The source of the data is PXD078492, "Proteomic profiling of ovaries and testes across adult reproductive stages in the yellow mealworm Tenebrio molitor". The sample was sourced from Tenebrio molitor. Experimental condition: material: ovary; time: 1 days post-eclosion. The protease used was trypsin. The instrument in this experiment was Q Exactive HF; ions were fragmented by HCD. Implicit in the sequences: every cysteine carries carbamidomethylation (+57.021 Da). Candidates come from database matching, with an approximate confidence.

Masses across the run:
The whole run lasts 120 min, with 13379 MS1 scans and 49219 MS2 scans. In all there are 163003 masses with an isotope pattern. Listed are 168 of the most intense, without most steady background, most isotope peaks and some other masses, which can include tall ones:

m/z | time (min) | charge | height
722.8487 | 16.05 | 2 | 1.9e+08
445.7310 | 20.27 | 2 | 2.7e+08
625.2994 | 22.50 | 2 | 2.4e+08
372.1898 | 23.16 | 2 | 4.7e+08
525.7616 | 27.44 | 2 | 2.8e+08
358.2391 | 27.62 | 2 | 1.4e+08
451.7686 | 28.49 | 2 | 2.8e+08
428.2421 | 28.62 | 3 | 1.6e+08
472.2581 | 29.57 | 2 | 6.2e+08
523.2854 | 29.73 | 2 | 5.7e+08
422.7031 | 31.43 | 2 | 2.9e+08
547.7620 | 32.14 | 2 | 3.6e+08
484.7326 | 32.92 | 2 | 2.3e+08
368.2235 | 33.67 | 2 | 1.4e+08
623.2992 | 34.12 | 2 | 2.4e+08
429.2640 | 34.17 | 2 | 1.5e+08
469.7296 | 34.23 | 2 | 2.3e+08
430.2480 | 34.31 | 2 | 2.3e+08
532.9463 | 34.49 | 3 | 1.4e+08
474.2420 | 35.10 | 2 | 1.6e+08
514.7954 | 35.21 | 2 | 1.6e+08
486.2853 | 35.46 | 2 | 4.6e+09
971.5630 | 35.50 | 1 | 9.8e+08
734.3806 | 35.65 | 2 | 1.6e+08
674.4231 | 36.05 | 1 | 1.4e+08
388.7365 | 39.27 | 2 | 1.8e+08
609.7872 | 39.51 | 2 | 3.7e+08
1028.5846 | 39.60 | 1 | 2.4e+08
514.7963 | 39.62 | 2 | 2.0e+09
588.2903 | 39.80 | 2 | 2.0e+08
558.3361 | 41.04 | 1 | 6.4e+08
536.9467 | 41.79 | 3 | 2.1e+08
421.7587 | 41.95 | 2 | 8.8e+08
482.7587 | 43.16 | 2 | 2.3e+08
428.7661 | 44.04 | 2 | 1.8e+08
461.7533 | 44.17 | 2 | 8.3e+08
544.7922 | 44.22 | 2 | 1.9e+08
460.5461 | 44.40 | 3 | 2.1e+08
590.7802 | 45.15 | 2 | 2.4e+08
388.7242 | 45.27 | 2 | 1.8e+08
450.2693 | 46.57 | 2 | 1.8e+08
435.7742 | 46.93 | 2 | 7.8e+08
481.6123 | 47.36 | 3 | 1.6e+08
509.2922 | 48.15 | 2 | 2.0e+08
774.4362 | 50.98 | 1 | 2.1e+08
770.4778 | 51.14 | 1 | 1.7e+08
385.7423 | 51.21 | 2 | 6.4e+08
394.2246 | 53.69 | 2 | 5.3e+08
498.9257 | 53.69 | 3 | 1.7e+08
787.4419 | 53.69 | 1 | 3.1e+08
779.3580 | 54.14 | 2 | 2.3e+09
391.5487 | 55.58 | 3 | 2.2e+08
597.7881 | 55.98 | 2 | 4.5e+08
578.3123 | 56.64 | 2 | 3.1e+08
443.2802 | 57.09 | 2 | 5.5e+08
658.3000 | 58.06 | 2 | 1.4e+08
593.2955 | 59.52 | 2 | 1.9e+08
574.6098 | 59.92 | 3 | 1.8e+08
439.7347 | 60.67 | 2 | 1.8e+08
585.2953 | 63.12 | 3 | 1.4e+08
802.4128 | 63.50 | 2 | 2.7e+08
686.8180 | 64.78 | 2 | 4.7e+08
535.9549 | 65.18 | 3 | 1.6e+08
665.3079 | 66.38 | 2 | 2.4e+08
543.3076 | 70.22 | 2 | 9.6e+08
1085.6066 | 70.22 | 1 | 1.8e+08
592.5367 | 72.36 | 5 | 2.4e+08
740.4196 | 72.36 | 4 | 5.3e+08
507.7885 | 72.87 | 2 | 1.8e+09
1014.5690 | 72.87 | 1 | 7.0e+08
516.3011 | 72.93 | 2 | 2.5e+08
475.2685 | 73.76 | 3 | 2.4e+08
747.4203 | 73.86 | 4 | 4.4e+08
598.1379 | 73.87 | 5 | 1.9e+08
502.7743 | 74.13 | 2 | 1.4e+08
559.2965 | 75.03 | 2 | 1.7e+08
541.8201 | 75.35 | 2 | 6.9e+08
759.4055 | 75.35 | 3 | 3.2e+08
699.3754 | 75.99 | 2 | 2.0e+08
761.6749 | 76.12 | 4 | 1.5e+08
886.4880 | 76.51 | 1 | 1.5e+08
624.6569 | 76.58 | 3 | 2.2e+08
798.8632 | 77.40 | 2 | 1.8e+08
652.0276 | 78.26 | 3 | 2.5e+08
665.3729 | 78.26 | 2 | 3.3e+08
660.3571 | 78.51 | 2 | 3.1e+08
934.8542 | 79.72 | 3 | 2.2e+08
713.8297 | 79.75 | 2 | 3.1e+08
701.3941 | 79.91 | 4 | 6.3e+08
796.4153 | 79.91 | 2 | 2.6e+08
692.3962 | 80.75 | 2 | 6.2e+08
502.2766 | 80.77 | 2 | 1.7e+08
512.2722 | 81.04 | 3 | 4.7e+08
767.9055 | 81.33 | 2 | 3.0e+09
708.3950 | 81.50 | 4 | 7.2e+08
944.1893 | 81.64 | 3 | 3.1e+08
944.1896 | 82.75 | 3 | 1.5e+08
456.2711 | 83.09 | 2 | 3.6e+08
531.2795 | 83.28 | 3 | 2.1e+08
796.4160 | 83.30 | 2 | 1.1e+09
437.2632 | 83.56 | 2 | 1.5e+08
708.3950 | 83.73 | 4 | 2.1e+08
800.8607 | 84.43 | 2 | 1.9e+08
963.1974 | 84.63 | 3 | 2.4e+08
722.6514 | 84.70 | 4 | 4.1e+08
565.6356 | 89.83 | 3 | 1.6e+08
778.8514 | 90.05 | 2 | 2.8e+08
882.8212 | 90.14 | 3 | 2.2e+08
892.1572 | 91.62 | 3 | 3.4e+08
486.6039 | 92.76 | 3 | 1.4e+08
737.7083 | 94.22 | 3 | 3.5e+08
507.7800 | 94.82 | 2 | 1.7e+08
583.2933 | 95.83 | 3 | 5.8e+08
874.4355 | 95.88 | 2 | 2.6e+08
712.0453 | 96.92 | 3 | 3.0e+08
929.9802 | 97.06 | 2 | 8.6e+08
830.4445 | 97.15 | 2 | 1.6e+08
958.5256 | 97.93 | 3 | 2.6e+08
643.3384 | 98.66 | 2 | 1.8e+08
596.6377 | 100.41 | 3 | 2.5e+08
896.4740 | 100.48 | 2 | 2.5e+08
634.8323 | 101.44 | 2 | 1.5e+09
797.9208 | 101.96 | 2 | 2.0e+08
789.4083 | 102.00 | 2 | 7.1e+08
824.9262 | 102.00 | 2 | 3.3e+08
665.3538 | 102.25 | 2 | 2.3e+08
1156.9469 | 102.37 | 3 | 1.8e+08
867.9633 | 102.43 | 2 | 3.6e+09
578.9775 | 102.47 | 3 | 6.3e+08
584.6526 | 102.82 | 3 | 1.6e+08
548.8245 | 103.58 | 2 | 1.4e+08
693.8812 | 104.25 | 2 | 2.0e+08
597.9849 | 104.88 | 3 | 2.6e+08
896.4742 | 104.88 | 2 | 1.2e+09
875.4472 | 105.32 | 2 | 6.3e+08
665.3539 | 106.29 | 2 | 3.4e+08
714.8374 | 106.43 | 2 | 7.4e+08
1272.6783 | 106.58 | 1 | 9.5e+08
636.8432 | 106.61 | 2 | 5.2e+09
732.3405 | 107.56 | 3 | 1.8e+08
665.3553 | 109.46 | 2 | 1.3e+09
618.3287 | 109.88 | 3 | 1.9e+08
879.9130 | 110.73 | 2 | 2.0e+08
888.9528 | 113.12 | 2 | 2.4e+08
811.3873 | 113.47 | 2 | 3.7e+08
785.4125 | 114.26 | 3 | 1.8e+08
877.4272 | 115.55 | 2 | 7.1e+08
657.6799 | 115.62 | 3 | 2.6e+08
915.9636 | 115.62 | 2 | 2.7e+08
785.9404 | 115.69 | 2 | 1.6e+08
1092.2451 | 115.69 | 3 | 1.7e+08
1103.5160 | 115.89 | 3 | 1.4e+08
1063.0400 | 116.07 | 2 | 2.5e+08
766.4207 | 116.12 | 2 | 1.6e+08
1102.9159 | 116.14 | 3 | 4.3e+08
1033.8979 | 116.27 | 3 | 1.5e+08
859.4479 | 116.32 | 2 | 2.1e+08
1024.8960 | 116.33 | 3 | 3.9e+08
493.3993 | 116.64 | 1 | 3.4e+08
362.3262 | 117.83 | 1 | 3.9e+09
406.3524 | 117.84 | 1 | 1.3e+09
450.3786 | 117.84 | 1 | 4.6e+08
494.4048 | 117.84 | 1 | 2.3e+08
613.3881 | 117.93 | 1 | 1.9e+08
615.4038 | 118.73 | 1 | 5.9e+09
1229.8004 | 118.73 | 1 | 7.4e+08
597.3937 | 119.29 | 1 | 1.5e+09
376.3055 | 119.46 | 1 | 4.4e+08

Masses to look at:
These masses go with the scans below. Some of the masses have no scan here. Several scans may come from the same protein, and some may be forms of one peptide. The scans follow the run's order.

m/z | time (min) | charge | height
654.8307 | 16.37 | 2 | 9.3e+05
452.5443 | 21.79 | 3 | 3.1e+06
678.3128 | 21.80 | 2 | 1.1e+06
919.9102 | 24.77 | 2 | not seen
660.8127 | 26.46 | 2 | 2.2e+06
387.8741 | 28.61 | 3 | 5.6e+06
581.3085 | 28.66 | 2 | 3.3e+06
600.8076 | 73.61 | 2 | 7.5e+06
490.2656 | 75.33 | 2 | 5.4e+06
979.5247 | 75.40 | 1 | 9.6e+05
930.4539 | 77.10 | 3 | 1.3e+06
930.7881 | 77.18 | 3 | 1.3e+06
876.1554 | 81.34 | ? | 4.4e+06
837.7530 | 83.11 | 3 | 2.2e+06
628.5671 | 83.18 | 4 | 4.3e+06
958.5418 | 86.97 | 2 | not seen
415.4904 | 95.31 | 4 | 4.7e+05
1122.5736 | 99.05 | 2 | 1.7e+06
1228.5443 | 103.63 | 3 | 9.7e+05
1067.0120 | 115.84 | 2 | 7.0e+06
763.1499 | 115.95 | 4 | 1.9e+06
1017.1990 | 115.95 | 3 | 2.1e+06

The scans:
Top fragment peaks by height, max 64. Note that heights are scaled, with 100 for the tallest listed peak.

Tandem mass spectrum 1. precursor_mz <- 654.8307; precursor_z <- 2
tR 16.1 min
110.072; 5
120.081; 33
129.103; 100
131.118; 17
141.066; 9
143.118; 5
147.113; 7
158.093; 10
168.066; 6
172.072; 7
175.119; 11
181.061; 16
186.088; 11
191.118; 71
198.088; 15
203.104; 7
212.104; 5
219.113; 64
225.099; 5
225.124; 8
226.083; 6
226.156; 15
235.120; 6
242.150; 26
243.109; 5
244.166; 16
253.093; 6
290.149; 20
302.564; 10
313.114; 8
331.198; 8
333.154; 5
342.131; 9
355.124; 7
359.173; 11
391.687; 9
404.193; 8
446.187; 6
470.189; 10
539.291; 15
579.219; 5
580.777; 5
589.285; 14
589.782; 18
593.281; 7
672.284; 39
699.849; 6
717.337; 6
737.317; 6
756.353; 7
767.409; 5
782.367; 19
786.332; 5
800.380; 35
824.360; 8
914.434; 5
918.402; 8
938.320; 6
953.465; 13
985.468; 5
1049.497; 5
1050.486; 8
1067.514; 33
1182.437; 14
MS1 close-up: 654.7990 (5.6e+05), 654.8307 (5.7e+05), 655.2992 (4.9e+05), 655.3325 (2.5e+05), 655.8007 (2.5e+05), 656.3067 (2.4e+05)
Peak assignments: 147.11 [y(1) +K], 244.17 [y(2) +P], 331.20 [y(3) +S], 539.29 [y(5) +HA], 767.41 [y(7) +LD], 953.47 [y(9) +GE], 1067.51 [y(10) +N], 242.15 [b(2) +IQ], 129.10 [y(1)-H2O], 226.16 [y(2)-H2O], 1049.50 [y(10)-H2O], 1050.49 [y(10)-NH3], 589.29 [y(11)-H2O^2+], 589.78 [y(11)-NH3^2+], 225.12 [b(2)-NH3], 110.07 [H immonium]
Assignment: IQNGELDHASPK
Assignment confidence: firm, 99%
Alternatives: -
Protein: SGNH hydrolase-type esterase domain-containing protein (GEV33_004979, A0A8J6LFX4)

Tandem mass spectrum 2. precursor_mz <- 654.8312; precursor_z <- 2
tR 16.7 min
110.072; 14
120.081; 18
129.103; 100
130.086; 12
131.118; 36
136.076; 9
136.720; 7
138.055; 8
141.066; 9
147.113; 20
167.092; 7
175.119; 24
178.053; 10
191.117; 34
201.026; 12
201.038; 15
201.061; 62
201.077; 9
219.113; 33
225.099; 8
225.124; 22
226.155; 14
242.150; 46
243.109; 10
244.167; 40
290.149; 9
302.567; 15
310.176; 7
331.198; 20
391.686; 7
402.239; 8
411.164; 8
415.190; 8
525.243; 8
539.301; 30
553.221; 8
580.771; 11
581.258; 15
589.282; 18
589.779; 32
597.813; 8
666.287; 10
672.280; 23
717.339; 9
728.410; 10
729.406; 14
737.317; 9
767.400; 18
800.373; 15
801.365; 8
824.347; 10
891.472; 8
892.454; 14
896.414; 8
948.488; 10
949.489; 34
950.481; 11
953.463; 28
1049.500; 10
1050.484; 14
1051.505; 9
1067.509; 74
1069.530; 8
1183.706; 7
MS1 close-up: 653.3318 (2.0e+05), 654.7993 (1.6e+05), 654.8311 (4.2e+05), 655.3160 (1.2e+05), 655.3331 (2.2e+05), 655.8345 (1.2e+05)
The same precursor as scan 1. Recurring here: scan 1's b(2), y(1), y(2), y(3), y(5), y(7), y(9) and y(10).
Peak assignments: 147.11 [y(1) +K], 244.17 [y(2) +P], 331.20 [y(3) +S], 402.24 [y(4) +A], 539.30 [y(5) +H], 767.40 [y(7) +LD], 953.46 [y(9) +GE], 1067.51 [y(10) +N], 242.15 [b(2) +IQ], 129.10 [y(1)-H2O], 130.09 [y(1)-NH3], 226.16 [y(2)-H2O], 1049.50 [y(10)-H2O], 1050.48 [y(10)-NH3], 589.28 [y(11)-H2O^2+], 589.78 [y(11)-NH3^2+], 225.12 [b(2)-NH3], 411.16 [internal-DHAS], 110.07 [H immonium]
Assignment: IQNGELDHASPK
Assignment confidence: firm, 99%
Alternatives: -
Protein: SGNH hydrolase-type esterase domain-containing protein (GEV33_004979, A0A8J6LFX4)

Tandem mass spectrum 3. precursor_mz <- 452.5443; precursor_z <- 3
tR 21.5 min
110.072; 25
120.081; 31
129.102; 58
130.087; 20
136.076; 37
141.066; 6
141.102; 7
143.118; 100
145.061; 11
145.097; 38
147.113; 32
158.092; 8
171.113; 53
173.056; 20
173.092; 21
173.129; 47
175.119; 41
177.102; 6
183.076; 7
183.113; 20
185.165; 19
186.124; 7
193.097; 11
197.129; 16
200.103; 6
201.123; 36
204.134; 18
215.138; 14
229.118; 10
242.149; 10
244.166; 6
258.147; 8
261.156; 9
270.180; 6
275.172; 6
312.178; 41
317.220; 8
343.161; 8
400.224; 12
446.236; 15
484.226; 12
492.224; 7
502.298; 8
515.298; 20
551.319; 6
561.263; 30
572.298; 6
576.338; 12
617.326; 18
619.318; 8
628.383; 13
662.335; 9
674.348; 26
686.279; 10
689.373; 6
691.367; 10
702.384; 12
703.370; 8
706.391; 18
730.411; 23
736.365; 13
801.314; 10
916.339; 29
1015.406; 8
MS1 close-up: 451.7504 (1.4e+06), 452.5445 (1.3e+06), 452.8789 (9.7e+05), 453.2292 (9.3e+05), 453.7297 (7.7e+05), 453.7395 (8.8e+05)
Peak assignments: 175.12 [y(1) +R], 312.18 [y(2) +H], 484.23 [y(4) +GD], 686.28 [y(6) +SD], 801.31 [y(7) +D], 916.34 [y(8) +D], 1015.41 [y(9) +V], 171.11 [b(2) +VA], 270.18 [b(3) +V], 158.09 [y(1)-NH3], 143.12 [a(2)], 242.15 [internal-AVA], 110.07 [H immonium]
Assignment: VAVAVDDSDGDHR
Assignment confidence: firm, 99%
Alternatives: -
Protein: SGNH hydrolase-type esterase domain-containing protein (GEV33_004979, A0A8J6LFX4)

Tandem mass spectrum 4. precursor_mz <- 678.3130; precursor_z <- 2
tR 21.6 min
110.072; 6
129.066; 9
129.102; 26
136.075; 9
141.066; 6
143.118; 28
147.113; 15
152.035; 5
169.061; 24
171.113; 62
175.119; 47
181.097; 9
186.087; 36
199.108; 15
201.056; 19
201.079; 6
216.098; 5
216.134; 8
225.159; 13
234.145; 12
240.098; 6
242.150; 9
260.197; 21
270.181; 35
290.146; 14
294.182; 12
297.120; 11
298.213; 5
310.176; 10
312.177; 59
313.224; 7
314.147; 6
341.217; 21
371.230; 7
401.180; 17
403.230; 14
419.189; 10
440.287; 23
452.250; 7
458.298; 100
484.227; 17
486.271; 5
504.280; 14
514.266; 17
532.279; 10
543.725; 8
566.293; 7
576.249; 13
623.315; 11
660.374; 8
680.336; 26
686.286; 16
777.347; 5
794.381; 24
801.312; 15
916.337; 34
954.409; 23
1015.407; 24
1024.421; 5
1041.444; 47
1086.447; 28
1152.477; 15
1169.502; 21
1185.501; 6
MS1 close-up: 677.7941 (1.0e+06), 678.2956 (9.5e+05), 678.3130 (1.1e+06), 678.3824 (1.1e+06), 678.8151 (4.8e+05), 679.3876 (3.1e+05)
Same neutral mass as scan 3, in a different charge state and at about the same time. Shared peaks include scan 3's b(3), y(1), y(2), y(4), y(6), y(7), y(8) and y(9).
Peak assignments: 175.12 [y(1) +R], 312.18 [y(2) +H], 484.23 [y(4) +GD], 686.29 [y(6) +SD], 801.31 [y(7) +D], 916.34 [y(8) +D], 1015.41 [y(9) +V], 1086.45 [y(10) +A], 543.73 [y(10)^2+], 171.11 [b(2) +VA], 270.18 [b(3) +V], 341.22 [b(4) +A], 440.29 [b(5) +V], 143.12 [a(2)], 313.22 [a(4)], 242.15 [internal-AVA], 110.07 [H immonium]
Assignment: VAVAVDDSDGDHR
Assignment confidence: firm, 99%
Alternatives: -
Protein: SGNH hydrolase-type esterase domain-containing protein (GEV33_004979, A0A8J6LFX4)
Likely co-fragmented peptide: GQQSCNGGYLDR (2+), giving 186.09 [b(2)], 290.15 [y(2)], 314.15 [b(3)], 401.18 [b(4)], 403.23 [y(3)], 566.29 [y(4)], 623.32 [y(5)], 680.34 [y(6)], 794.38 [y(7)], 954.41 [y(8)], 1041.44 [y(9)], 1169.50 [y(10)]

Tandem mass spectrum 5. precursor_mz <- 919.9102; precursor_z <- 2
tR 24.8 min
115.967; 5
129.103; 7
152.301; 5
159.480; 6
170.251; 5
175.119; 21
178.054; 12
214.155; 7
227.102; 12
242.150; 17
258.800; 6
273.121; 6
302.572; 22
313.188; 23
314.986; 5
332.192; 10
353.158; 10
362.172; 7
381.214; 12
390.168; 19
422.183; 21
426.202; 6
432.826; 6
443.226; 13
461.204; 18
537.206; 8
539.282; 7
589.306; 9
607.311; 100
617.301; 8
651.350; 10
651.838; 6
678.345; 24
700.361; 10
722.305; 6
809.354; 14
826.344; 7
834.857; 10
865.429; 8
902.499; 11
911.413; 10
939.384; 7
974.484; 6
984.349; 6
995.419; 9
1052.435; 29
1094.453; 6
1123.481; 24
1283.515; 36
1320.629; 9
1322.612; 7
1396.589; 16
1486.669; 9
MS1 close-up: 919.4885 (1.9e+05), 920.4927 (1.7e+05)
Peak assignments: 175.12 [y(1) +R], 422.18 [y(3) +SC], 537.21 [y(4) +D], 809.35 [y(7) +SGK], 995.42 [y(9) +GE], 1052.44 [y(10) +G], 1123.48 [y(11) +A], 1283.52 [y(12) +C], 1396.59 [y(13) +L], 834.86 [y(16)^2+ +SGQ], 443.23 [b(5)], 826.34 [y(16)-NH3^2+], 426.20 [b(5)-NH3], 539.28 [b(6)-NH3], 1486.67 [b(16)-H2O], 273.12 [internal-SGQ]
Assignment: LGSGQLCAGGESGKDSCR
Assignment confidence: firm, 99%
Alternatives: -
Protein: Uncharacterized protein (GEV33_012793, A0A8J6H866)

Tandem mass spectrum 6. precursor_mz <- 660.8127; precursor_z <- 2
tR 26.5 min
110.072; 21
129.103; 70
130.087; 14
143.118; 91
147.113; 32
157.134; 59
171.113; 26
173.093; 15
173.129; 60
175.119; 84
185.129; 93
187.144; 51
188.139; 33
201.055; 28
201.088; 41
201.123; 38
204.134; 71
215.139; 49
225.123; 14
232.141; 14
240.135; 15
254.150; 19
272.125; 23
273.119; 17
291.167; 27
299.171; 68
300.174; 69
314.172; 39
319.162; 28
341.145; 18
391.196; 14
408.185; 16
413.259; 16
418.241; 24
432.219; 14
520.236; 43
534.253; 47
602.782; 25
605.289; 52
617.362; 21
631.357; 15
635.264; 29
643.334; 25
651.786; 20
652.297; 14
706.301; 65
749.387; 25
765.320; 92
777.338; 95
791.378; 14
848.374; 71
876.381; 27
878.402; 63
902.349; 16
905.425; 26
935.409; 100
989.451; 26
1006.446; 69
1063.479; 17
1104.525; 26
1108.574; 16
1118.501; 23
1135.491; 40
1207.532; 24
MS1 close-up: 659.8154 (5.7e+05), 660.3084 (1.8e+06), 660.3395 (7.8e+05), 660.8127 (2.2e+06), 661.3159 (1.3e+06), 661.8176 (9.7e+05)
Relative to scan 5, the neutral mass is about 518.20 Da lighter. Shifted by that mass: that scan's y(7) to 291.17 (y(3) here), y(10) to 534.25 (y(6) here), y(11) to 605.29 (y(7) here), y(12) to 765.32 (y(8) here), y(13) to 878.40 (y(9) here).
Peak assignments: 147.11 [y(1) +K], 204.13 [y(2) +G], 291.17 [y(3) +S], 534.25 [y(6) +GGE], 605.29 [y(7) +A], 765.32 [y(8) +C], 878.40 [y(9) +L], 1063.48 [y(11) +GQ], 1207.53 [y(13) +GS], 171.11 [b(2) +LG], 129.10 [y(1)-H2O], 130.09 [y(1)-NH3], 240.14 [b(3)-H2O], 143.12 [a(2)], 652.30 [precursor-NH3^2+], 273.12 [internal-SGQ], 299.17 [internal-GQL]
Assignment: LGSGQLCAGGESGK
Assignment confidence: firm, 99%
Alternatives: -
Protein: Uncharacterized protein (GEV33_012793, A0A8J6H866)
Likely co-fragmented peptide: TIAQNCGANTIR (2+), giving 175.12 [y(1)], 215.14 [b(2)], 631.36 [y(6)], 791.38 [y(7)], 905.43 [y(8)], 1104.53 [y(10)]

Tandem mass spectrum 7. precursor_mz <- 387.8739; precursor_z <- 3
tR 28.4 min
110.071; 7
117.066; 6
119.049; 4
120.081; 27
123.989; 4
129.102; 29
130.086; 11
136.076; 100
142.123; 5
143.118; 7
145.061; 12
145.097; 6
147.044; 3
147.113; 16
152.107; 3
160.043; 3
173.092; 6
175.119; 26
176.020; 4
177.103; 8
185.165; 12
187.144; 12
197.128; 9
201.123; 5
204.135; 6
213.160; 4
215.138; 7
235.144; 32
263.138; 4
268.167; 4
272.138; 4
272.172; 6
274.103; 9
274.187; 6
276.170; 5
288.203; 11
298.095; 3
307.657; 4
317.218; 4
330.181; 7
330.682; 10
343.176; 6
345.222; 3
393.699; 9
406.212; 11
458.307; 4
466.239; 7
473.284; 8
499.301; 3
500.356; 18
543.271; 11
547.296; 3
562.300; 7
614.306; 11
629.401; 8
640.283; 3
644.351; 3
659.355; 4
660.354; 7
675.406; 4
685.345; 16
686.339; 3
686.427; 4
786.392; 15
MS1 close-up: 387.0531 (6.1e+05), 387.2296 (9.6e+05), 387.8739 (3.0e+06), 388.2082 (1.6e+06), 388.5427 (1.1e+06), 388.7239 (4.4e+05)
Peak assignments: 147.11 [y(1) +K], 406.21 [y(3) +CV], 543.27 [y(4) +H], 272.14 [y(4)^2+], 614.31 [y(5) +A], 307.66 [y(5)^2+], 685.35 [y(6) +A], 343.18 [y(6)^2+], 786.39 [y(7) +T], 393.70 [y(7)^2+], 263.14 [b(2) +YV], 129.10 [y(1)-H2O], 130.09 [y(1)-NH3], 235.14 [a(2)], 145.10 [internal-TA-CO], 173.09 [internal-TA], 185.17 [internal-VL-CO], 187.14 [internal-LT-CO], 197.13 [internal-LT-H2O], 213.16 [internal-VL], 215.14 [internal-LT], 298.10 [internal-HC], 110.07 [H immonium], 136.08 [Y immonium]
Assignment: YVLTAAHCVK
Assignment confidence: firm, 99%
Alternatives: -
Protein: Uncharacterized protein (GEV33_012793, A0A8J6H866)

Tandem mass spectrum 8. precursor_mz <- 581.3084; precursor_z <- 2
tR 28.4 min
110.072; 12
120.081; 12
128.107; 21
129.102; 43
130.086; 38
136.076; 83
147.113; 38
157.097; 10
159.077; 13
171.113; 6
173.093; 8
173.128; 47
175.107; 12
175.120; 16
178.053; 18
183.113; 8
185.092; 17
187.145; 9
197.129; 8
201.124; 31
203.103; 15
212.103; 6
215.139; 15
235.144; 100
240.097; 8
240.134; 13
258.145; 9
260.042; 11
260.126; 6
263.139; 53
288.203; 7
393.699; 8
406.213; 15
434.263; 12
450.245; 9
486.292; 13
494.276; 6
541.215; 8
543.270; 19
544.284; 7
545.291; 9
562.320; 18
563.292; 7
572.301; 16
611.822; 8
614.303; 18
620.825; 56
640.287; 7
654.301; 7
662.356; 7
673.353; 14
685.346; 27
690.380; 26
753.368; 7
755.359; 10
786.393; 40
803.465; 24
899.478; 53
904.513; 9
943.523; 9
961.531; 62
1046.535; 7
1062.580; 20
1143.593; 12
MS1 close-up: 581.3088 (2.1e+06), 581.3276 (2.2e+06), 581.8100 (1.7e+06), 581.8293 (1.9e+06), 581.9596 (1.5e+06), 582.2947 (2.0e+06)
Same neutral mass as scan 7, at another charge and at about the same time. Shared peaks include scan 7's b(2), y(1), y(3), y(4), y(5), y(6), y(7) and y(7)^2+.
Peak assignments: 147.11 [y(1) +K], 406.21 [y(3) +CV], 543.27 [y(4) +H], 614.30 [y(5) +A], 685.35 [y(6) +A], 786.39 [y(7) +T], 393.70 [y(7)^2+], 899.48 [y(8) +L], 450.25 [y(8)^2+], 263.14 [b(2) +YV], 129.10 [y(1)-H2O], 130.09 [y(1)-NH3], 235.14 [a(2)], 572.30 [precursor-H2O^2+], 173.09 [internal-TA], 187.15 [internal-LT-CO], 197.13 [internal-LT-H2O], 215.14 [internal-LT], 110.07 [H immonium], 136.08 [Y immonium]
Assignment: YVLTAAHCVK
Assignment confidence: firm, 99%
Alternatives: -
Protein: Uncharacterized protein (GEV33_012793, A0A8J6H866)
Likely co-fragmented peptide: VTGTLQQSSLK (2+), giving 201.12 [b(2)], 258.15 [b(3)], 434.26 [y(4)], 562.32 [y(5)], 690.38 [y(6)], 803.47 [y(7)], 904.51 [y(8)], 961.53 [y(9)], 1062.58 [y(10)]

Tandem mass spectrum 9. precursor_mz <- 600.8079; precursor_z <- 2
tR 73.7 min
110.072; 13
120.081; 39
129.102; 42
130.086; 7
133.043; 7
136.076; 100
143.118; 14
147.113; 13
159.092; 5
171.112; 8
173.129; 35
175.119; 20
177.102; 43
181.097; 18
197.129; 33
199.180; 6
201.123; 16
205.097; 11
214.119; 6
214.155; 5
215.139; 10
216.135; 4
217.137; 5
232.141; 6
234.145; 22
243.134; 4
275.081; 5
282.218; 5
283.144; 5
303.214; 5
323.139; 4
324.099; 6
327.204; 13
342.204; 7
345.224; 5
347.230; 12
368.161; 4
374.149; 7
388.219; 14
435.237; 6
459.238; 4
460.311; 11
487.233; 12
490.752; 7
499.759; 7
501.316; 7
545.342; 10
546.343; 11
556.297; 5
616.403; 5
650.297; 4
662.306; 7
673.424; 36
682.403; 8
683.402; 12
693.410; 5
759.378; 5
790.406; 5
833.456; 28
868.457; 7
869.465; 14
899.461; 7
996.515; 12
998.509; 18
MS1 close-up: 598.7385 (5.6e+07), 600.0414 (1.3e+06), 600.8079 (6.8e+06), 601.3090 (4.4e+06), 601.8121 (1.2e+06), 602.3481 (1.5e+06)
Peak assignments: 147.11 [y(1) +K], 234.15 [y(2) +S], 347.23 [y(3) +I], 460.31 [y(4) +L], 616.40 [y(6) +GV], 673.42 [y(7) +G], 833.46 [y(8) +C], 996.52 [y(9) +Y], 205.10 [b(2) +GF], 368.16 [b(3) +Y], 129.10 [y(1)-H2O], 130.09 [y(1)-NH3], 216.14 [y(2)-H2O], 177.10 [a(2)], 173.13 [internal-IS-CO], 201.12 [internal-IS], 214.12 [internal-GGV], 275.08 [internal-CGG], 324.10 [internal-YC], 327.20 [internal-GGVL], 374.15 [internal-CGGV], 120.08 [F immonium], 133.04 [C(cam) immonium], 136.08 [Y immonium]
Assignment: GFYCGGVLISK
Assignment confidence: firm, 99%
Alternatives: -
Protein: Uncharacterized protein (GEV33_012793, A0A8J6H866)

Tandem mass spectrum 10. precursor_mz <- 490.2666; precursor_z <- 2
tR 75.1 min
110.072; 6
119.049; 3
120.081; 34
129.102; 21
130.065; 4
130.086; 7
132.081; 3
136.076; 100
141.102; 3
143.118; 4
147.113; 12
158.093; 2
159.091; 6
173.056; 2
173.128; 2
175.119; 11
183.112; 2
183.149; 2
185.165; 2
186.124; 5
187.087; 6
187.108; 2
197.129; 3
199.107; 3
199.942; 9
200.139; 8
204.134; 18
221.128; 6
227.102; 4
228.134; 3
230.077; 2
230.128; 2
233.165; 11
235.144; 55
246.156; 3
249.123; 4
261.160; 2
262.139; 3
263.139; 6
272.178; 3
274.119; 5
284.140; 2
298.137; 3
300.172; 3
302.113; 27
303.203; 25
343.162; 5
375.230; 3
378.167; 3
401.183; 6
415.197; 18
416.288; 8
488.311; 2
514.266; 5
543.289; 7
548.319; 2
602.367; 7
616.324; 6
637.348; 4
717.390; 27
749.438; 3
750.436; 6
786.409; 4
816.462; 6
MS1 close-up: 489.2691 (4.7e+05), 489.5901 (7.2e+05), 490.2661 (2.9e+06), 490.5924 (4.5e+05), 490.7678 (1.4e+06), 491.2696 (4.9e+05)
Peak assignments: 147.11 [y(1) +K], 204.13 [y(2) +G], 303.20 [y(3) +V], 416.29 [y(4) +I], 602.37 [y(5) +W], 717.39 [y(6) +D], 816.46 [y(7) +V], 263.14 [b(2) +YV], 378.17 [b(3) +D], 129.10 [y(1)-H2O], 130.09 [y(1)-NH3], 186.12 [y(2)-H2O], 187.11 [y(2)-NH3], 235.14 [a(2)], 272.18 [internal-WI-CO], 274.12 [internal-DW-CO], 300.17 [internal-WI], 302.11 [internal-DW], 401.18 [internal-VDW], 415.20 [internal-DWI], 514.27 [internal-VDWI], 136.08 [Y immonium], 159.09 [W immonium]
Assignment: YVDWIVGK
Assignment confidence: firm, 99%
Alternatives: -
Protein: Uncharacterized protein (GEV33_012793, A0A8J6H866)

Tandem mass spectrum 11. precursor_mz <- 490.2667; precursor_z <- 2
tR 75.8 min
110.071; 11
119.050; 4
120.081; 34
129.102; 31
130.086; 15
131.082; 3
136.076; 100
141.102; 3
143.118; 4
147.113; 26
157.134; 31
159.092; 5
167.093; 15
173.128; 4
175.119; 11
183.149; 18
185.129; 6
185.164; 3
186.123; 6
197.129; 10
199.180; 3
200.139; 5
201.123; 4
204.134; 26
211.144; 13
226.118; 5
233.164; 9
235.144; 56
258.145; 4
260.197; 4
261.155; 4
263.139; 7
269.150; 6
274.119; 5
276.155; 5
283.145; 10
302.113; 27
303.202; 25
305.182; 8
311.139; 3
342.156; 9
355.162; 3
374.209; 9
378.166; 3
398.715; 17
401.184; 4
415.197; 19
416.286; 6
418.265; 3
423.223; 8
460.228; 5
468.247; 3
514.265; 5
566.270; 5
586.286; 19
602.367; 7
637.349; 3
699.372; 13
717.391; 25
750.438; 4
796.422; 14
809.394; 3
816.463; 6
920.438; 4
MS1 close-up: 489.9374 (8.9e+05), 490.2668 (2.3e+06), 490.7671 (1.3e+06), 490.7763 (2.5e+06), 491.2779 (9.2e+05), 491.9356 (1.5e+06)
The same precursor as scan 10. Recurring here: that scan's b(3), y(1), y(2), y(3), y(4), y(5), y(6) and y(7).
Peak assignments: 147.11 [y(1) +K], 204.13 [y(2) +G], 303.20 [y(3) +V], 416.29 [y(4) +I], 602.37 [y(5) +W], 717.39 [y(6) +D], 816.46 [y(7) +V], 263.14 [b(2) +YV], 378.17 [b(3) +D], 129.10 [y(1)-H2O], 130.09 [y(1)-NH3], 186.12 [y(2)-H2O], 235.14 [a(2)], 274.12 [internal-DW-CO], 302.11 [internal-DW], 401.18 [internal-VDW], 415.20 [internal-DWI], 514.27 [internal-VDWI], 136.08 [Y immonium], 159.09 [W immonium]
Assignment: YVDWIVGK
Assignment confidence: firm, 99%
Alternatives: -
Protein: Uncharacterized protein (GEV33_012793, A0A8J6H866)

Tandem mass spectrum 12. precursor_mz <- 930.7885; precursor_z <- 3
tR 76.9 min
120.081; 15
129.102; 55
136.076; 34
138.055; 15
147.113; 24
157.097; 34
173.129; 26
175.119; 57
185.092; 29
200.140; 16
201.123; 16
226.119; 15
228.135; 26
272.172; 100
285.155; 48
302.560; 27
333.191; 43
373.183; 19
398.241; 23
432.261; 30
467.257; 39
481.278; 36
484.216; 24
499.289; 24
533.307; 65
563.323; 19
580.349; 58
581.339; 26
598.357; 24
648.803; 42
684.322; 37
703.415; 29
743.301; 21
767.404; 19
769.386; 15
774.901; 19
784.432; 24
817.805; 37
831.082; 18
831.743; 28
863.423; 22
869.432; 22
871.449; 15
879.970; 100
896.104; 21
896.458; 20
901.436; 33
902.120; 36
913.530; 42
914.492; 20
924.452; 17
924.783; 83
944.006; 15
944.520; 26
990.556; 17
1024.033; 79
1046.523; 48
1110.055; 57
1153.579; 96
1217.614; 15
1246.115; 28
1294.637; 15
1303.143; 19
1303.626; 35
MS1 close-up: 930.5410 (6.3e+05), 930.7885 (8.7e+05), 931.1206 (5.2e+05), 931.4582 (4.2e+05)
Peak assignments: 175.12 [y(1) +R], 990.56 [y(8)], 774.90 [y(12)^2+], 879.97 [y(14)^2+ +PI], 944.01 [y(15)^2+ +K], 1024.03 [y(16)^2+ +C], 1110.06 [y(18)^2+ +GD], 1153.58 [y(19)^2+ +S], 1217.61 [y(20)^2+ +Q], 1246.12 [y(21)^2+ +G], 831.08 [y(21)^3+], 1303.14 [y(22)^2+ +N], 185.09 [b(2) +SP], 484.22 [b(5) +NGQ], 743.30 [b(8) +SGD], 871.45 [y(14)-NH3^2+], 1294.64 [y(22)-NH3^2+], 157.10 [a(2)], 924.45 [precursor-H2O^3+], 924.78 [precursor-NH3^3+], 136.08 [Y immonium]
Assignment: SPNGQSGDCKPINQCRPLYSLLER picked at isotope +1
Assignment confidence: good, 90%
Alternatives: -
Protein: Uncharacterized protein (GEV33_012793, A0A8J6H866)

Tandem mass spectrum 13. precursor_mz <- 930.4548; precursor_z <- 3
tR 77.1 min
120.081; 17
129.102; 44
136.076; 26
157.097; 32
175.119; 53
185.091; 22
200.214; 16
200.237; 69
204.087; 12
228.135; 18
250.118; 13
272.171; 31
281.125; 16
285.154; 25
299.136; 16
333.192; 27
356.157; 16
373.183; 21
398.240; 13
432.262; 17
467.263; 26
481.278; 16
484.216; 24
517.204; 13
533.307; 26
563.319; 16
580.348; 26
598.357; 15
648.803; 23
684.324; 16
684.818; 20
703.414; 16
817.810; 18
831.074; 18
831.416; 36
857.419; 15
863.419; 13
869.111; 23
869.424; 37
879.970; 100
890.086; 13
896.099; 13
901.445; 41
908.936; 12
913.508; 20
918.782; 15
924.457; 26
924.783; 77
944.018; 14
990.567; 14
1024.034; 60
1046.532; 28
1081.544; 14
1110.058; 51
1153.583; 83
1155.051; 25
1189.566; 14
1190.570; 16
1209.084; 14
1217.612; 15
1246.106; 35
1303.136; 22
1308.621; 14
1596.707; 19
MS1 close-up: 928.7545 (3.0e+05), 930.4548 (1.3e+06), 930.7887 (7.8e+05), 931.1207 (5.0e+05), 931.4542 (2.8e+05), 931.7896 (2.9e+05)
Peak assignments: 175.12 [y(1) +R], 990.57 [y(8)], 879.97 [y(14)^2+], 944.02 [y(15)^2+ +K], 1024.03 [y(16)^2+ +C], 1081.54 [y(17)^2+ +D], 1110.06 [y(18)^2+ +G], 1153.58 [y(19)^2+ +S], 1217.61 [y(20)^2+ +Q], 1246.11 [y(21)^2+ +G], 831.07 [y(21)^3+], 1303.14 [y(22)^2+ +N], 901.45 [y(23)^3+ +P], 185.09 [b(2) +SP], 299.14 [b(3) +N], 356.16 [b(4) +G], 484.22 [b(5) +Q], 1209.08 [y(20)-NH3^2+], 281.13 [b(3)-H2O], 157.10 [a(2)], 924.46 [precursor-H2O^3+], 924.78 [precursor-NH3^3+], 228.14 [internal-IN], 136.08 [Y immonium], 831.42 [y(21)^3+ isotope]
Assignment: SPNGQSGDCKPINQCRPLYSLLER
Assignment confidence: good, 90%
Alternatives: -
Protein: Uncharacterized protein (GEV33_012793, A0A8J6H866)

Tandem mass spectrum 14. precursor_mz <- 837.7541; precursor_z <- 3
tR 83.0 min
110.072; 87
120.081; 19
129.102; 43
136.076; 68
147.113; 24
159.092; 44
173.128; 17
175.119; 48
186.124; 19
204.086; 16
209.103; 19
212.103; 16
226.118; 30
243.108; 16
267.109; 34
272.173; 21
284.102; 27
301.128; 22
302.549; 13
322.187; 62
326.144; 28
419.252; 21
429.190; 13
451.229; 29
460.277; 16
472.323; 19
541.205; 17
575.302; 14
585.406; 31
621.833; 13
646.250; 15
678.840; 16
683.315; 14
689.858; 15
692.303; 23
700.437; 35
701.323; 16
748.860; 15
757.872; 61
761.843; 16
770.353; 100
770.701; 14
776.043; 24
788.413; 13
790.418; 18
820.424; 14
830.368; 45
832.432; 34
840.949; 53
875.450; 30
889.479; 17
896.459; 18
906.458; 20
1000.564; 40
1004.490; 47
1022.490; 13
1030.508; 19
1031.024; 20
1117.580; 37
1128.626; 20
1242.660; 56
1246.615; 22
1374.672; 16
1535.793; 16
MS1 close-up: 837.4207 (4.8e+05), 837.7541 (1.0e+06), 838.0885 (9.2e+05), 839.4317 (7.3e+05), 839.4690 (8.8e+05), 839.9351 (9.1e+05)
Peak assignments: 175.12 [y(1) +R], 472.32 [y(4) +ALL], 585.41 [y(5) +I], 700.44 [y(6) +D], 419.25 [y(7)^2+ +H], 1000.56 [y(8) +Y], 1128.63 [y(9) +Q], 1242.66 [y(10) +N], 621.83 [y(10)^2+], 840.95 [y(14)^2+], 1030.51 [y(17)^2+ +SYE], 776.04 [y(19)^3+ +HE], 322.19 [b(3) +IAH], 451.23 [b(4) +E], 226.12 [b(4)^2+], 701.32 [b(6) +SY], 830.37 [b(7) +E], 832.43 [y(14)-NH3^2+], 896.46 [y(15)-H2O^2+], 683.32 [b(6)-H2O], 209.10 [internal-AH], 212.10 [internal-PN], 243.11 [internal-NQ], 267.11 [internal-HE], 301.13 [internal-YH], 326.14 [internal-PNN], 429.19 [internal-QYH], 110.07 [H immonium], 136.08 [Y immonium]
Assignment: IAHESYEPNNINQYHDIALLR picked at isotope +1
Assignment confidence: firm, 99%
Alternatives: -
Protein: Uncharacterized protein (GEV33_012793, A0A8J6H866)

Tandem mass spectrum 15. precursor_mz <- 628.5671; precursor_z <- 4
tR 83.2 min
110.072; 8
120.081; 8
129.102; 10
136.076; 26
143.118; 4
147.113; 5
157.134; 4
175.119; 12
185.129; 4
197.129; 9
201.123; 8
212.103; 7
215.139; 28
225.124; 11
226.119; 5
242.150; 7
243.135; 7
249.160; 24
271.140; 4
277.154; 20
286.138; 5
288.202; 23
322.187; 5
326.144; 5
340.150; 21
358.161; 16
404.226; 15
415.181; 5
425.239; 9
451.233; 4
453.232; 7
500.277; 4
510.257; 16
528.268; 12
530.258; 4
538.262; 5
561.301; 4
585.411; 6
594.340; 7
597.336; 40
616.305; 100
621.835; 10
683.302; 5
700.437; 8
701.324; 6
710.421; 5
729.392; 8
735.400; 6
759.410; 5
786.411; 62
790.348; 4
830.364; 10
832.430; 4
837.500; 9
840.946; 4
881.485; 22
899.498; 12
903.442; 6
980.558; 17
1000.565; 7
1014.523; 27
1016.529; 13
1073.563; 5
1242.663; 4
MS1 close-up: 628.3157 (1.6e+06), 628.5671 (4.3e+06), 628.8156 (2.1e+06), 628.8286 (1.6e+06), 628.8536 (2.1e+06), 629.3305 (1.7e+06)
Peak assignments: 175.12 [y(1) +R], 288.20 [y(2) +L], 585.41 [y(5) +IAL], 700.44 [y(6) +D], 837.50 [y(7) +H], 1000.57 [y(8) +Y], 1242.66 [y(10) +NQ], 621.84 [y(10)^2+], 735.40 [y(12)^2+ +NI], 840.95 [y(14)^2+ +PN], 185.13 [b(2) +IA], 322.19 [b(3) +H], 451.23 [b(4) +E], 226.12 [b(4)^2+], 538.26 [b(5) +S], 701.32 [b(6) +Y], 830.36 [b(7) +E], 832.43 [y(14)-NH3^2+], 157.13 [a(2)], 326.14 [internal-PNN], 110.07 [H immonium], 136.08 [Y immonium]
Assignment: IAHESYEPNNINQYHDIALLR picked at isotope +1
Assignment confidence: firm, 99%
Alternatives: -
Protein: Uncharacterized protein (GEV33_012793, A0A8J6H866)

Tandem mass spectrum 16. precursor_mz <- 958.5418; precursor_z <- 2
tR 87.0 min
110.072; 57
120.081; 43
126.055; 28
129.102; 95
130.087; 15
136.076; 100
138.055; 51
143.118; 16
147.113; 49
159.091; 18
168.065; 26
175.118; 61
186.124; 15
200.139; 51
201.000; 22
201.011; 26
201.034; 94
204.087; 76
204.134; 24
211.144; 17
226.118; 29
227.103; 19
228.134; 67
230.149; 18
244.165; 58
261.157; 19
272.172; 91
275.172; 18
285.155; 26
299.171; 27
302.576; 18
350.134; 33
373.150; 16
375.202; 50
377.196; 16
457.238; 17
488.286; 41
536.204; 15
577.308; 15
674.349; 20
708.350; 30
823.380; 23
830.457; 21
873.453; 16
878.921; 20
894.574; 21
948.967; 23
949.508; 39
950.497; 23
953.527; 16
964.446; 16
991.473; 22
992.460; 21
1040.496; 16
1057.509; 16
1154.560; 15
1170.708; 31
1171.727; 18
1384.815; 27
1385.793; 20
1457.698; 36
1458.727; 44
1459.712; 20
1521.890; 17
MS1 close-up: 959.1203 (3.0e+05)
Peak assignments: 175.12 [y(1) +R], 272.17 [y(2) +P], 894.57 [y(8)], 1170.71 [y(10) +YI], 1384.82 [y(12) +DV], 1521.89 [y(13) +H], 377.20 [b(3)-H2O], 230.15 [a(2)], 110.07 [H immonium], 136.08 [Y immonium]
Assignment: EKHHDVYIVVPTLLPR
Assignment confidence: good, 90%
Alternatives: -
Protein: SGNH hydrolase-type esterase domain-containing protein (GEV33_004979, A0A8J6LFX4)

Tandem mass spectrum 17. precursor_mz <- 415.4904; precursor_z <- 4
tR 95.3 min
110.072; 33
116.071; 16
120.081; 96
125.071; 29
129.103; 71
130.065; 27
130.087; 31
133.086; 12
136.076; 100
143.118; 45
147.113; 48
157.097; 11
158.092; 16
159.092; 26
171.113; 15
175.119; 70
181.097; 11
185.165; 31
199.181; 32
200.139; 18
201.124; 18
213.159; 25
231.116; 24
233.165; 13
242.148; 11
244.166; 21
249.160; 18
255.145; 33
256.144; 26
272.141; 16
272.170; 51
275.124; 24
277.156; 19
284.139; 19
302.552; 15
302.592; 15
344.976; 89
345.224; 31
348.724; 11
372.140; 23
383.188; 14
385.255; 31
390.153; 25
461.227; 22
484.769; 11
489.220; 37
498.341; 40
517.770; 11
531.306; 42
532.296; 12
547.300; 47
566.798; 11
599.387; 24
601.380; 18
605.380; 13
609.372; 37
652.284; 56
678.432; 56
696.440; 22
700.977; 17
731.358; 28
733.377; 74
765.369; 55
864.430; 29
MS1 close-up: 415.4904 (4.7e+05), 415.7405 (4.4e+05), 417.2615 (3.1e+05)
Peak assignments: 175.12 [y(1) +R], 272.17 [y(2) +P], 385.26 [y(3) +L], 498.34 [y(4) +L], 599.39 [y(5) +T], 696.44 [y(6) +P], 348.72 [y(6)^2+], 275.12 [b(2) +HH], 390.15 [b(3) +D], 489.22 [b(4) +V], 652.28 [b(5) +Y], 765.37 [b(6) +I], 383.19 [b(6)^2+], 864.43 [b(7) +V], 158.09 [y(1)-NH3], 255.15 [y(2)-NH3], 678.43 [y(6)-H2O], 372.14 [b(3)-H2O], 461.23 [a(4)], 110.07 [H immonium], 136.08 [Y immonium]
Assignment: HHDVYIVVPTLLPR
Assignment confidence: firm, 99%
Alternatives: -
Protein: SGNH hydrolase-type esterase domain-containing protein (GEV33_004979, A0A8J6LFX4)

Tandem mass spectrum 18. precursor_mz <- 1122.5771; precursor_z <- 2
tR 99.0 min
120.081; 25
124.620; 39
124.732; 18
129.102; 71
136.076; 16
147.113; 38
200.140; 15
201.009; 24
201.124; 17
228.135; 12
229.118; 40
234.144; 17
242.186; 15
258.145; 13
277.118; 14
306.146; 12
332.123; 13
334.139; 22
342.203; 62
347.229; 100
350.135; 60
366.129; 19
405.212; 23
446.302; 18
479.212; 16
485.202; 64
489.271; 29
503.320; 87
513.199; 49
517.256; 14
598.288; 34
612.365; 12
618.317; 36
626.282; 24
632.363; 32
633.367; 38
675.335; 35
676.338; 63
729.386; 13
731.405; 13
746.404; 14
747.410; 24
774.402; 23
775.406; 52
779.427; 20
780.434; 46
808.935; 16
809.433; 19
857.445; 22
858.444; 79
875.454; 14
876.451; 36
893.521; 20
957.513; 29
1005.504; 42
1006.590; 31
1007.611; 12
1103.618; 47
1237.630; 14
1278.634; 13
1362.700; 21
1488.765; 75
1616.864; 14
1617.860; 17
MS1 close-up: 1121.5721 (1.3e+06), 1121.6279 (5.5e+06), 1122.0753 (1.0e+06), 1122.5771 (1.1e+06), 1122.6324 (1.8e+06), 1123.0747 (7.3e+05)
Peak assignments: 147.11 [y(1) +K], 234.14 [y(2) +S], 347.23 [y(3) +L], 1005.50 [y(9)], 1278.63 [y(11) +CL], 1488.77 [y(13) +PI], 1616.86 [y(14) +K], 808.94 [y(14)^2+], 350.14 [b(3) +FSD], 513.20 [b(4) +Y], 626.28 [b(5) +I], 1237.63 [b(10)], 129.10 [y(1)-H2O], 332.12 [b(3)-H2O], 485.20 [a(4)], 598.29 [a(5)], 366.13 [internal-SDY], 479.21 [internal-SDYI], 120.08 [F immonium], 136.08 [Y immonium], 809.43 [y(14)^2+ isotope], 1617.86 [y(14) isotope]
Assignment: FSDYIKPICLPTTTEELSK picked at isotope +2
Assignment confidence: firm, 99%
Alternatives: -
Protein: Uncharacterized protein (GEV33_012793, A0A8J6H866)

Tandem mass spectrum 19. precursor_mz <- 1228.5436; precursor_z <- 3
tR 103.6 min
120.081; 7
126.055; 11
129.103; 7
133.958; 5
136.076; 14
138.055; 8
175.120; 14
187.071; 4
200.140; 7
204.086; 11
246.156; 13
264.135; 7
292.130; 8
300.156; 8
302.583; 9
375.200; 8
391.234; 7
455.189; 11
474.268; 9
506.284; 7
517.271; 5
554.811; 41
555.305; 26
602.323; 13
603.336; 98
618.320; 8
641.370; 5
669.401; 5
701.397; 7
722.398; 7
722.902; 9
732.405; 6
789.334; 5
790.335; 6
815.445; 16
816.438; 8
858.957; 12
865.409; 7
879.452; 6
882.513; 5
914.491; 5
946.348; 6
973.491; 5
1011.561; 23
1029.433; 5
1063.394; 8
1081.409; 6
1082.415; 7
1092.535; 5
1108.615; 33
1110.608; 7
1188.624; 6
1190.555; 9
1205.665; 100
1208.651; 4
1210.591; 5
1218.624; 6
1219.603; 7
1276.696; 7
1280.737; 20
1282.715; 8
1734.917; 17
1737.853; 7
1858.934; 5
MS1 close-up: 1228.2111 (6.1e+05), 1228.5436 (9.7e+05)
Peak assignments: 175.12 [y(1) +R], 246.16 [y(2) +A], 375.20 [y(3) +E], 474.27 [y(4) +V], 602.32 [y(5) +Q], 701.40 [y(6) +V], 815.45 [y(7) +N], 1011.56 [y(9) +PV], 506.28 [y(9)^2+], 1108.62 [y(10) +P], 554.81 [y(10)^2+], 1205.67 [y(11) +P], 603.34 [y(11)^2+], 1276.70 [y(12) +A], 300.16 [b(3) +LGE], 187.07 [internal-GE], 391.23 [internal-PPPV], 120.08 [F immonium], 136.08 [Y immonium]
Assignment: LGEYNTETDTDCINNGFGEDCAPPPVNVQVEAR picked at isotope +2
Assignment confidence: good, 85%
Alternatives: -
Protein: Uncharacterized protein (GEV33_012793, A0A8J6H866)

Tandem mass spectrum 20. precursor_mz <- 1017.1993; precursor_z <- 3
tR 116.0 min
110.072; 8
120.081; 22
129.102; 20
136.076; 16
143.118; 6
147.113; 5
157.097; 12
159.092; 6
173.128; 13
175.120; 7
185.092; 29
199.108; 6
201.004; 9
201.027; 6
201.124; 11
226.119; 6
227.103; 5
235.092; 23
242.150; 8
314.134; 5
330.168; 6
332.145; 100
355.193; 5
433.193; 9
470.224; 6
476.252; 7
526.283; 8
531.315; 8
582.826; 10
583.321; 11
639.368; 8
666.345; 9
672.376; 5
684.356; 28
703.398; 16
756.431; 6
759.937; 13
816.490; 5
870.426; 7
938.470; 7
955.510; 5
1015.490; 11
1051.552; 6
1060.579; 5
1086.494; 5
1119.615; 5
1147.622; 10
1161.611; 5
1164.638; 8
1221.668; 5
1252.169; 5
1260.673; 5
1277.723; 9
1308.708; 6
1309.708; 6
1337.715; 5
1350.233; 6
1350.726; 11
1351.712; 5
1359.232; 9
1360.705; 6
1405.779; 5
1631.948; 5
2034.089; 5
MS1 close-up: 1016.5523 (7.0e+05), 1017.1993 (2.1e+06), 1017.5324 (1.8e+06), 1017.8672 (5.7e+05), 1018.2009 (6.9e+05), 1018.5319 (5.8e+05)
Peak assignments: 235.09 [y(2) +SE], 332.15 [y(3) +P], 433.19 [y(4) +T], 1015.49 [y(9)], 1351.71 [y(24)^2+], 476.25 [b(4)], 672.38 [b(6) +PV], 938.47 [b(8) +HE], 1051.55 [b(9) +L], 526.28 [b(9)^2+], 1164.64 [b(10) +L], 582.83 [b(10)^2+], 1277.72 [b(11) +L], 639.37 [b(11)^2+], 1405.78 [b(12) +Q], 703.40 [b(12)^2+], 759.94 [b(13)^2+ +L], 1631.95 [b(14) +L], 816.49 [b(14)^2+], 2034.09 [b(18)], 1252.17 [b(22)^2+], 1308.71 [b(23)^2+ +L], 1359.23 [b(24)^2+ +T], 314.13 [y(3)-H2O], 1147.62 [b(10)-NH3], 1350.23 [b(24)-H2O^2+], 1350.73 [b(24)-NH3^2+], 157.10 [internal-PS-CO], 173.13 [internal-LS-CO], 185.09 [internal-PS], 199.11 [internal-TP], 201.12 [internal-LS], 227.10 [internal-EP], 242.15 [internal-LQ], 330.17 [internal-LSE], 470.22 [internal-PEKD], 684.36 [internal-PEKDLT], 110.07 [H immonium], 120.08 [F immonium]
Assignment: KAFEPVHELLLQLLSEGEPEKDLTPSE picked at isotope +1
Assignment confidence: firm, 99%
Alternatives: -
Protein: SGNH hydrolase-type esterase domain-containing protein (GEV33_004979, A0A8J6LFX4)

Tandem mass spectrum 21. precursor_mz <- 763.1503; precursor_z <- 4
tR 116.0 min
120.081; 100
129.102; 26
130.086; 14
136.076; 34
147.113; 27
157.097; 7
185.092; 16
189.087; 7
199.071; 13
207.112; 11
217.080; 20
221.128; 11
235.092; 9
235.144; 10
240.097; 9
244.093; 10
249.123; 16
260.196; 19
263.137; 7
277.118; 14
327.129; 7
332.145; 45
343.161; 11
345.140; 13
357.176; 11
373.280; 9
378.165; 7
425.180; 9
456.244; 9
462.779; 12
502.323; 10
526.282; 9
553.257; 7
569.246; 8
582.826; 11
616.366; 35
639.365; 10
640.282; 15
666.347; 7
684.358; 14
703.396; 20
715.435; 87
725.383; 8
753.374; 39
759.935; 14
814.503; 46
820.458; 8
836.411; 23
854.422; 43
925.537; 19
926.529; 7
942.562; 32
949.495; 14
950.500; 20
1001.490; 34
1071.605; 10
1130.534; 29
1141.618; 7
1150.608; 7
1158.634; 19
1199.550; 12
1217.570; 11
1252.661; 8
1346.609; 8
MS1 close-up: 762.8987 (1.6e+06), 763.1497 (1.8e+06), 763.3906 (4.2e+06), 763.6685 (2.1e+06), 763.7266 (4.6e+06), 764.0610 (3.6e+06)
Peak assignments: 235.09 [y(2) +SE], 332.15 [y(3) +P], 526.28 [b(9)^2+], 582.83 [b(10)^2+ +L], 639.37 [b(11)^2+ +L], 703.40 [b(12)^2+ +Q], 759.94 [b(13)^2+ +L], 217.08 [y(2)-H2O], 684.36 [internal-PEKDLT], 120.08 [F immonium]
Assignment: KAFEPVHELLLQLLSEGEPEKDLTPSE picked at isotope +1
Assignment confidence: good, 90%
Alternatives: -
Protein: SGNH hydrolase-type esterase domain-containing protein (GEV33_004979, A0A8J6LFX4)

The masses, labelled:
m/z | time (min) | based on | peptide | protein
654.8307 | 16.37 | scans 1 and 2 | IQNGELDHASPK | SGNH hydrolase-type esterase domain-containing protein (A0A8J6LFX4)
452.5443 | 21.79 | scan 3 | VAVAVDDSDGDHR | SGNH hydrolase-type esterase domain-containing protein (A0A8J6LFX4)
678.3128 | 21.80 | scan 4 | VAVAVDDSDGDHR | SGNH hydrolase-type esterase domain-containing protein (A0A8J6LFX4)
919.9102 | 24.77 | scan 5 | LGSGQLCAGGESGKDSCR | Uncharacterized protein (A0A8J6H866)
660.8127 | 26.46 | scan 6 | LGSGQLCAGGESGK | Uncharacterized protein (A0A8J6H866)
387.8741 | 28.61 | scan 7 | YVLTAAHCVK | Uncharacterized protein (A0A8J6H866)
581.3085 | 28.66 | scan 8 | YVLTAAHCVK | Uncharacterized protein (A0A8J6H866)
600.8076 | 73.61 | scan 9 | GFYCGGVLISK | Uncharacterized protein (A0A8J6H866)
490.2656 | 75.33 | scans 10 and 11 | YVDWIVGK | Uncharacterized protein (A0A8J6H866)
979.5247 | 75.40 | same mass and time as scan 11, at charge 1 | YVDWIVGK | Uncharacterized protein (A0A8J6H866)
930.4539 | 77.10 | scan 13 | SPNGQSGDCKPINQCRPLYSLLER | Uncharacterized protein (A0A8J6H866)
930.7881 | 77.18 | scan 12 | SPNGQSGDCKPINQCRPLYSLLER picked at isotope +1 | Uncharacterized protein (A0A8J6H866)
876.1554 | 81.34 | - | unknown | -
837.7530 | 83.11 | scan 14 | IAHESYEPNNINQYHDIALLR picked at isotope +1 | Uncharacterized protein (A0A8J6H866)
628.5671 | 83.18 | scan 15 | IAHESYEPNNINQYHDIALLR picked at isotope +1 | Uncharacterized protein (A0A8J6H866)
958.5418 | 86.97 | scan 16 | EKHHDVYIVVPTLLPR | SGNH hydrolase-type esterase domain-containing protein (A0A8J6LFX4)
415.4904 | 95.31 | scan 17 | HHDVYIVVPTLLPR | SGNH hydrolase-type esterase domain-containing protein (A0A8J6LFX4)
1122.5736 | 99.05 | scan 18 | FSDYIKPICLPTTTEELSK picked at isotope +2 | Uncharacterized protein (A0A8J6H866)
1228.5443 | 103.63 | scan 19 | LGEYNTETDTDCINNGFGEDCAPPPVNVQVEAR picked at isotope +2 | Uncharacterized protein (A0A8J6H866)
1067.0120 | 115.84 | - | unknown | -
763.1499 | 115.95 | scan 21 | KAFEPVHELLLQLLSEGEPEKDLTPSE picked at isotope +1 | SGNH hydrolase-type esterase domain-containing protein (A0A8J6LFX4)
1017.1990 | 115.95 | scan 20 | KAFEPVHELLLQLLSEGEPEKDLTPSE picked at isotope +1 | SGNH hydrolase-type esterase domain-containing protein (A0A8J6LFX4)

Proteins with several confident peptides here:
- Scans 1, 2, 3, 4, 16, 17, 20 and 21: 5 peptides of SGNH hydrolase-type esterase domain-containing protein (GEV33_004979, A0A8J6LFX4). These scans cover residues 6-18, 80-91, 122-137 and 199-225 of its 225 residues.
- Scans 5, 6, 7, 8, 9, 10, 11, 12, 13, 14, 15, 18 and 19: 9 peptides of Uncharacterized protein (GEV33_012793, A0A8J6H866). These scans cover residues 356-379, 479-489, 491-500, 515-568, 575-593, 641-658 and 706-713 of its 716 residues.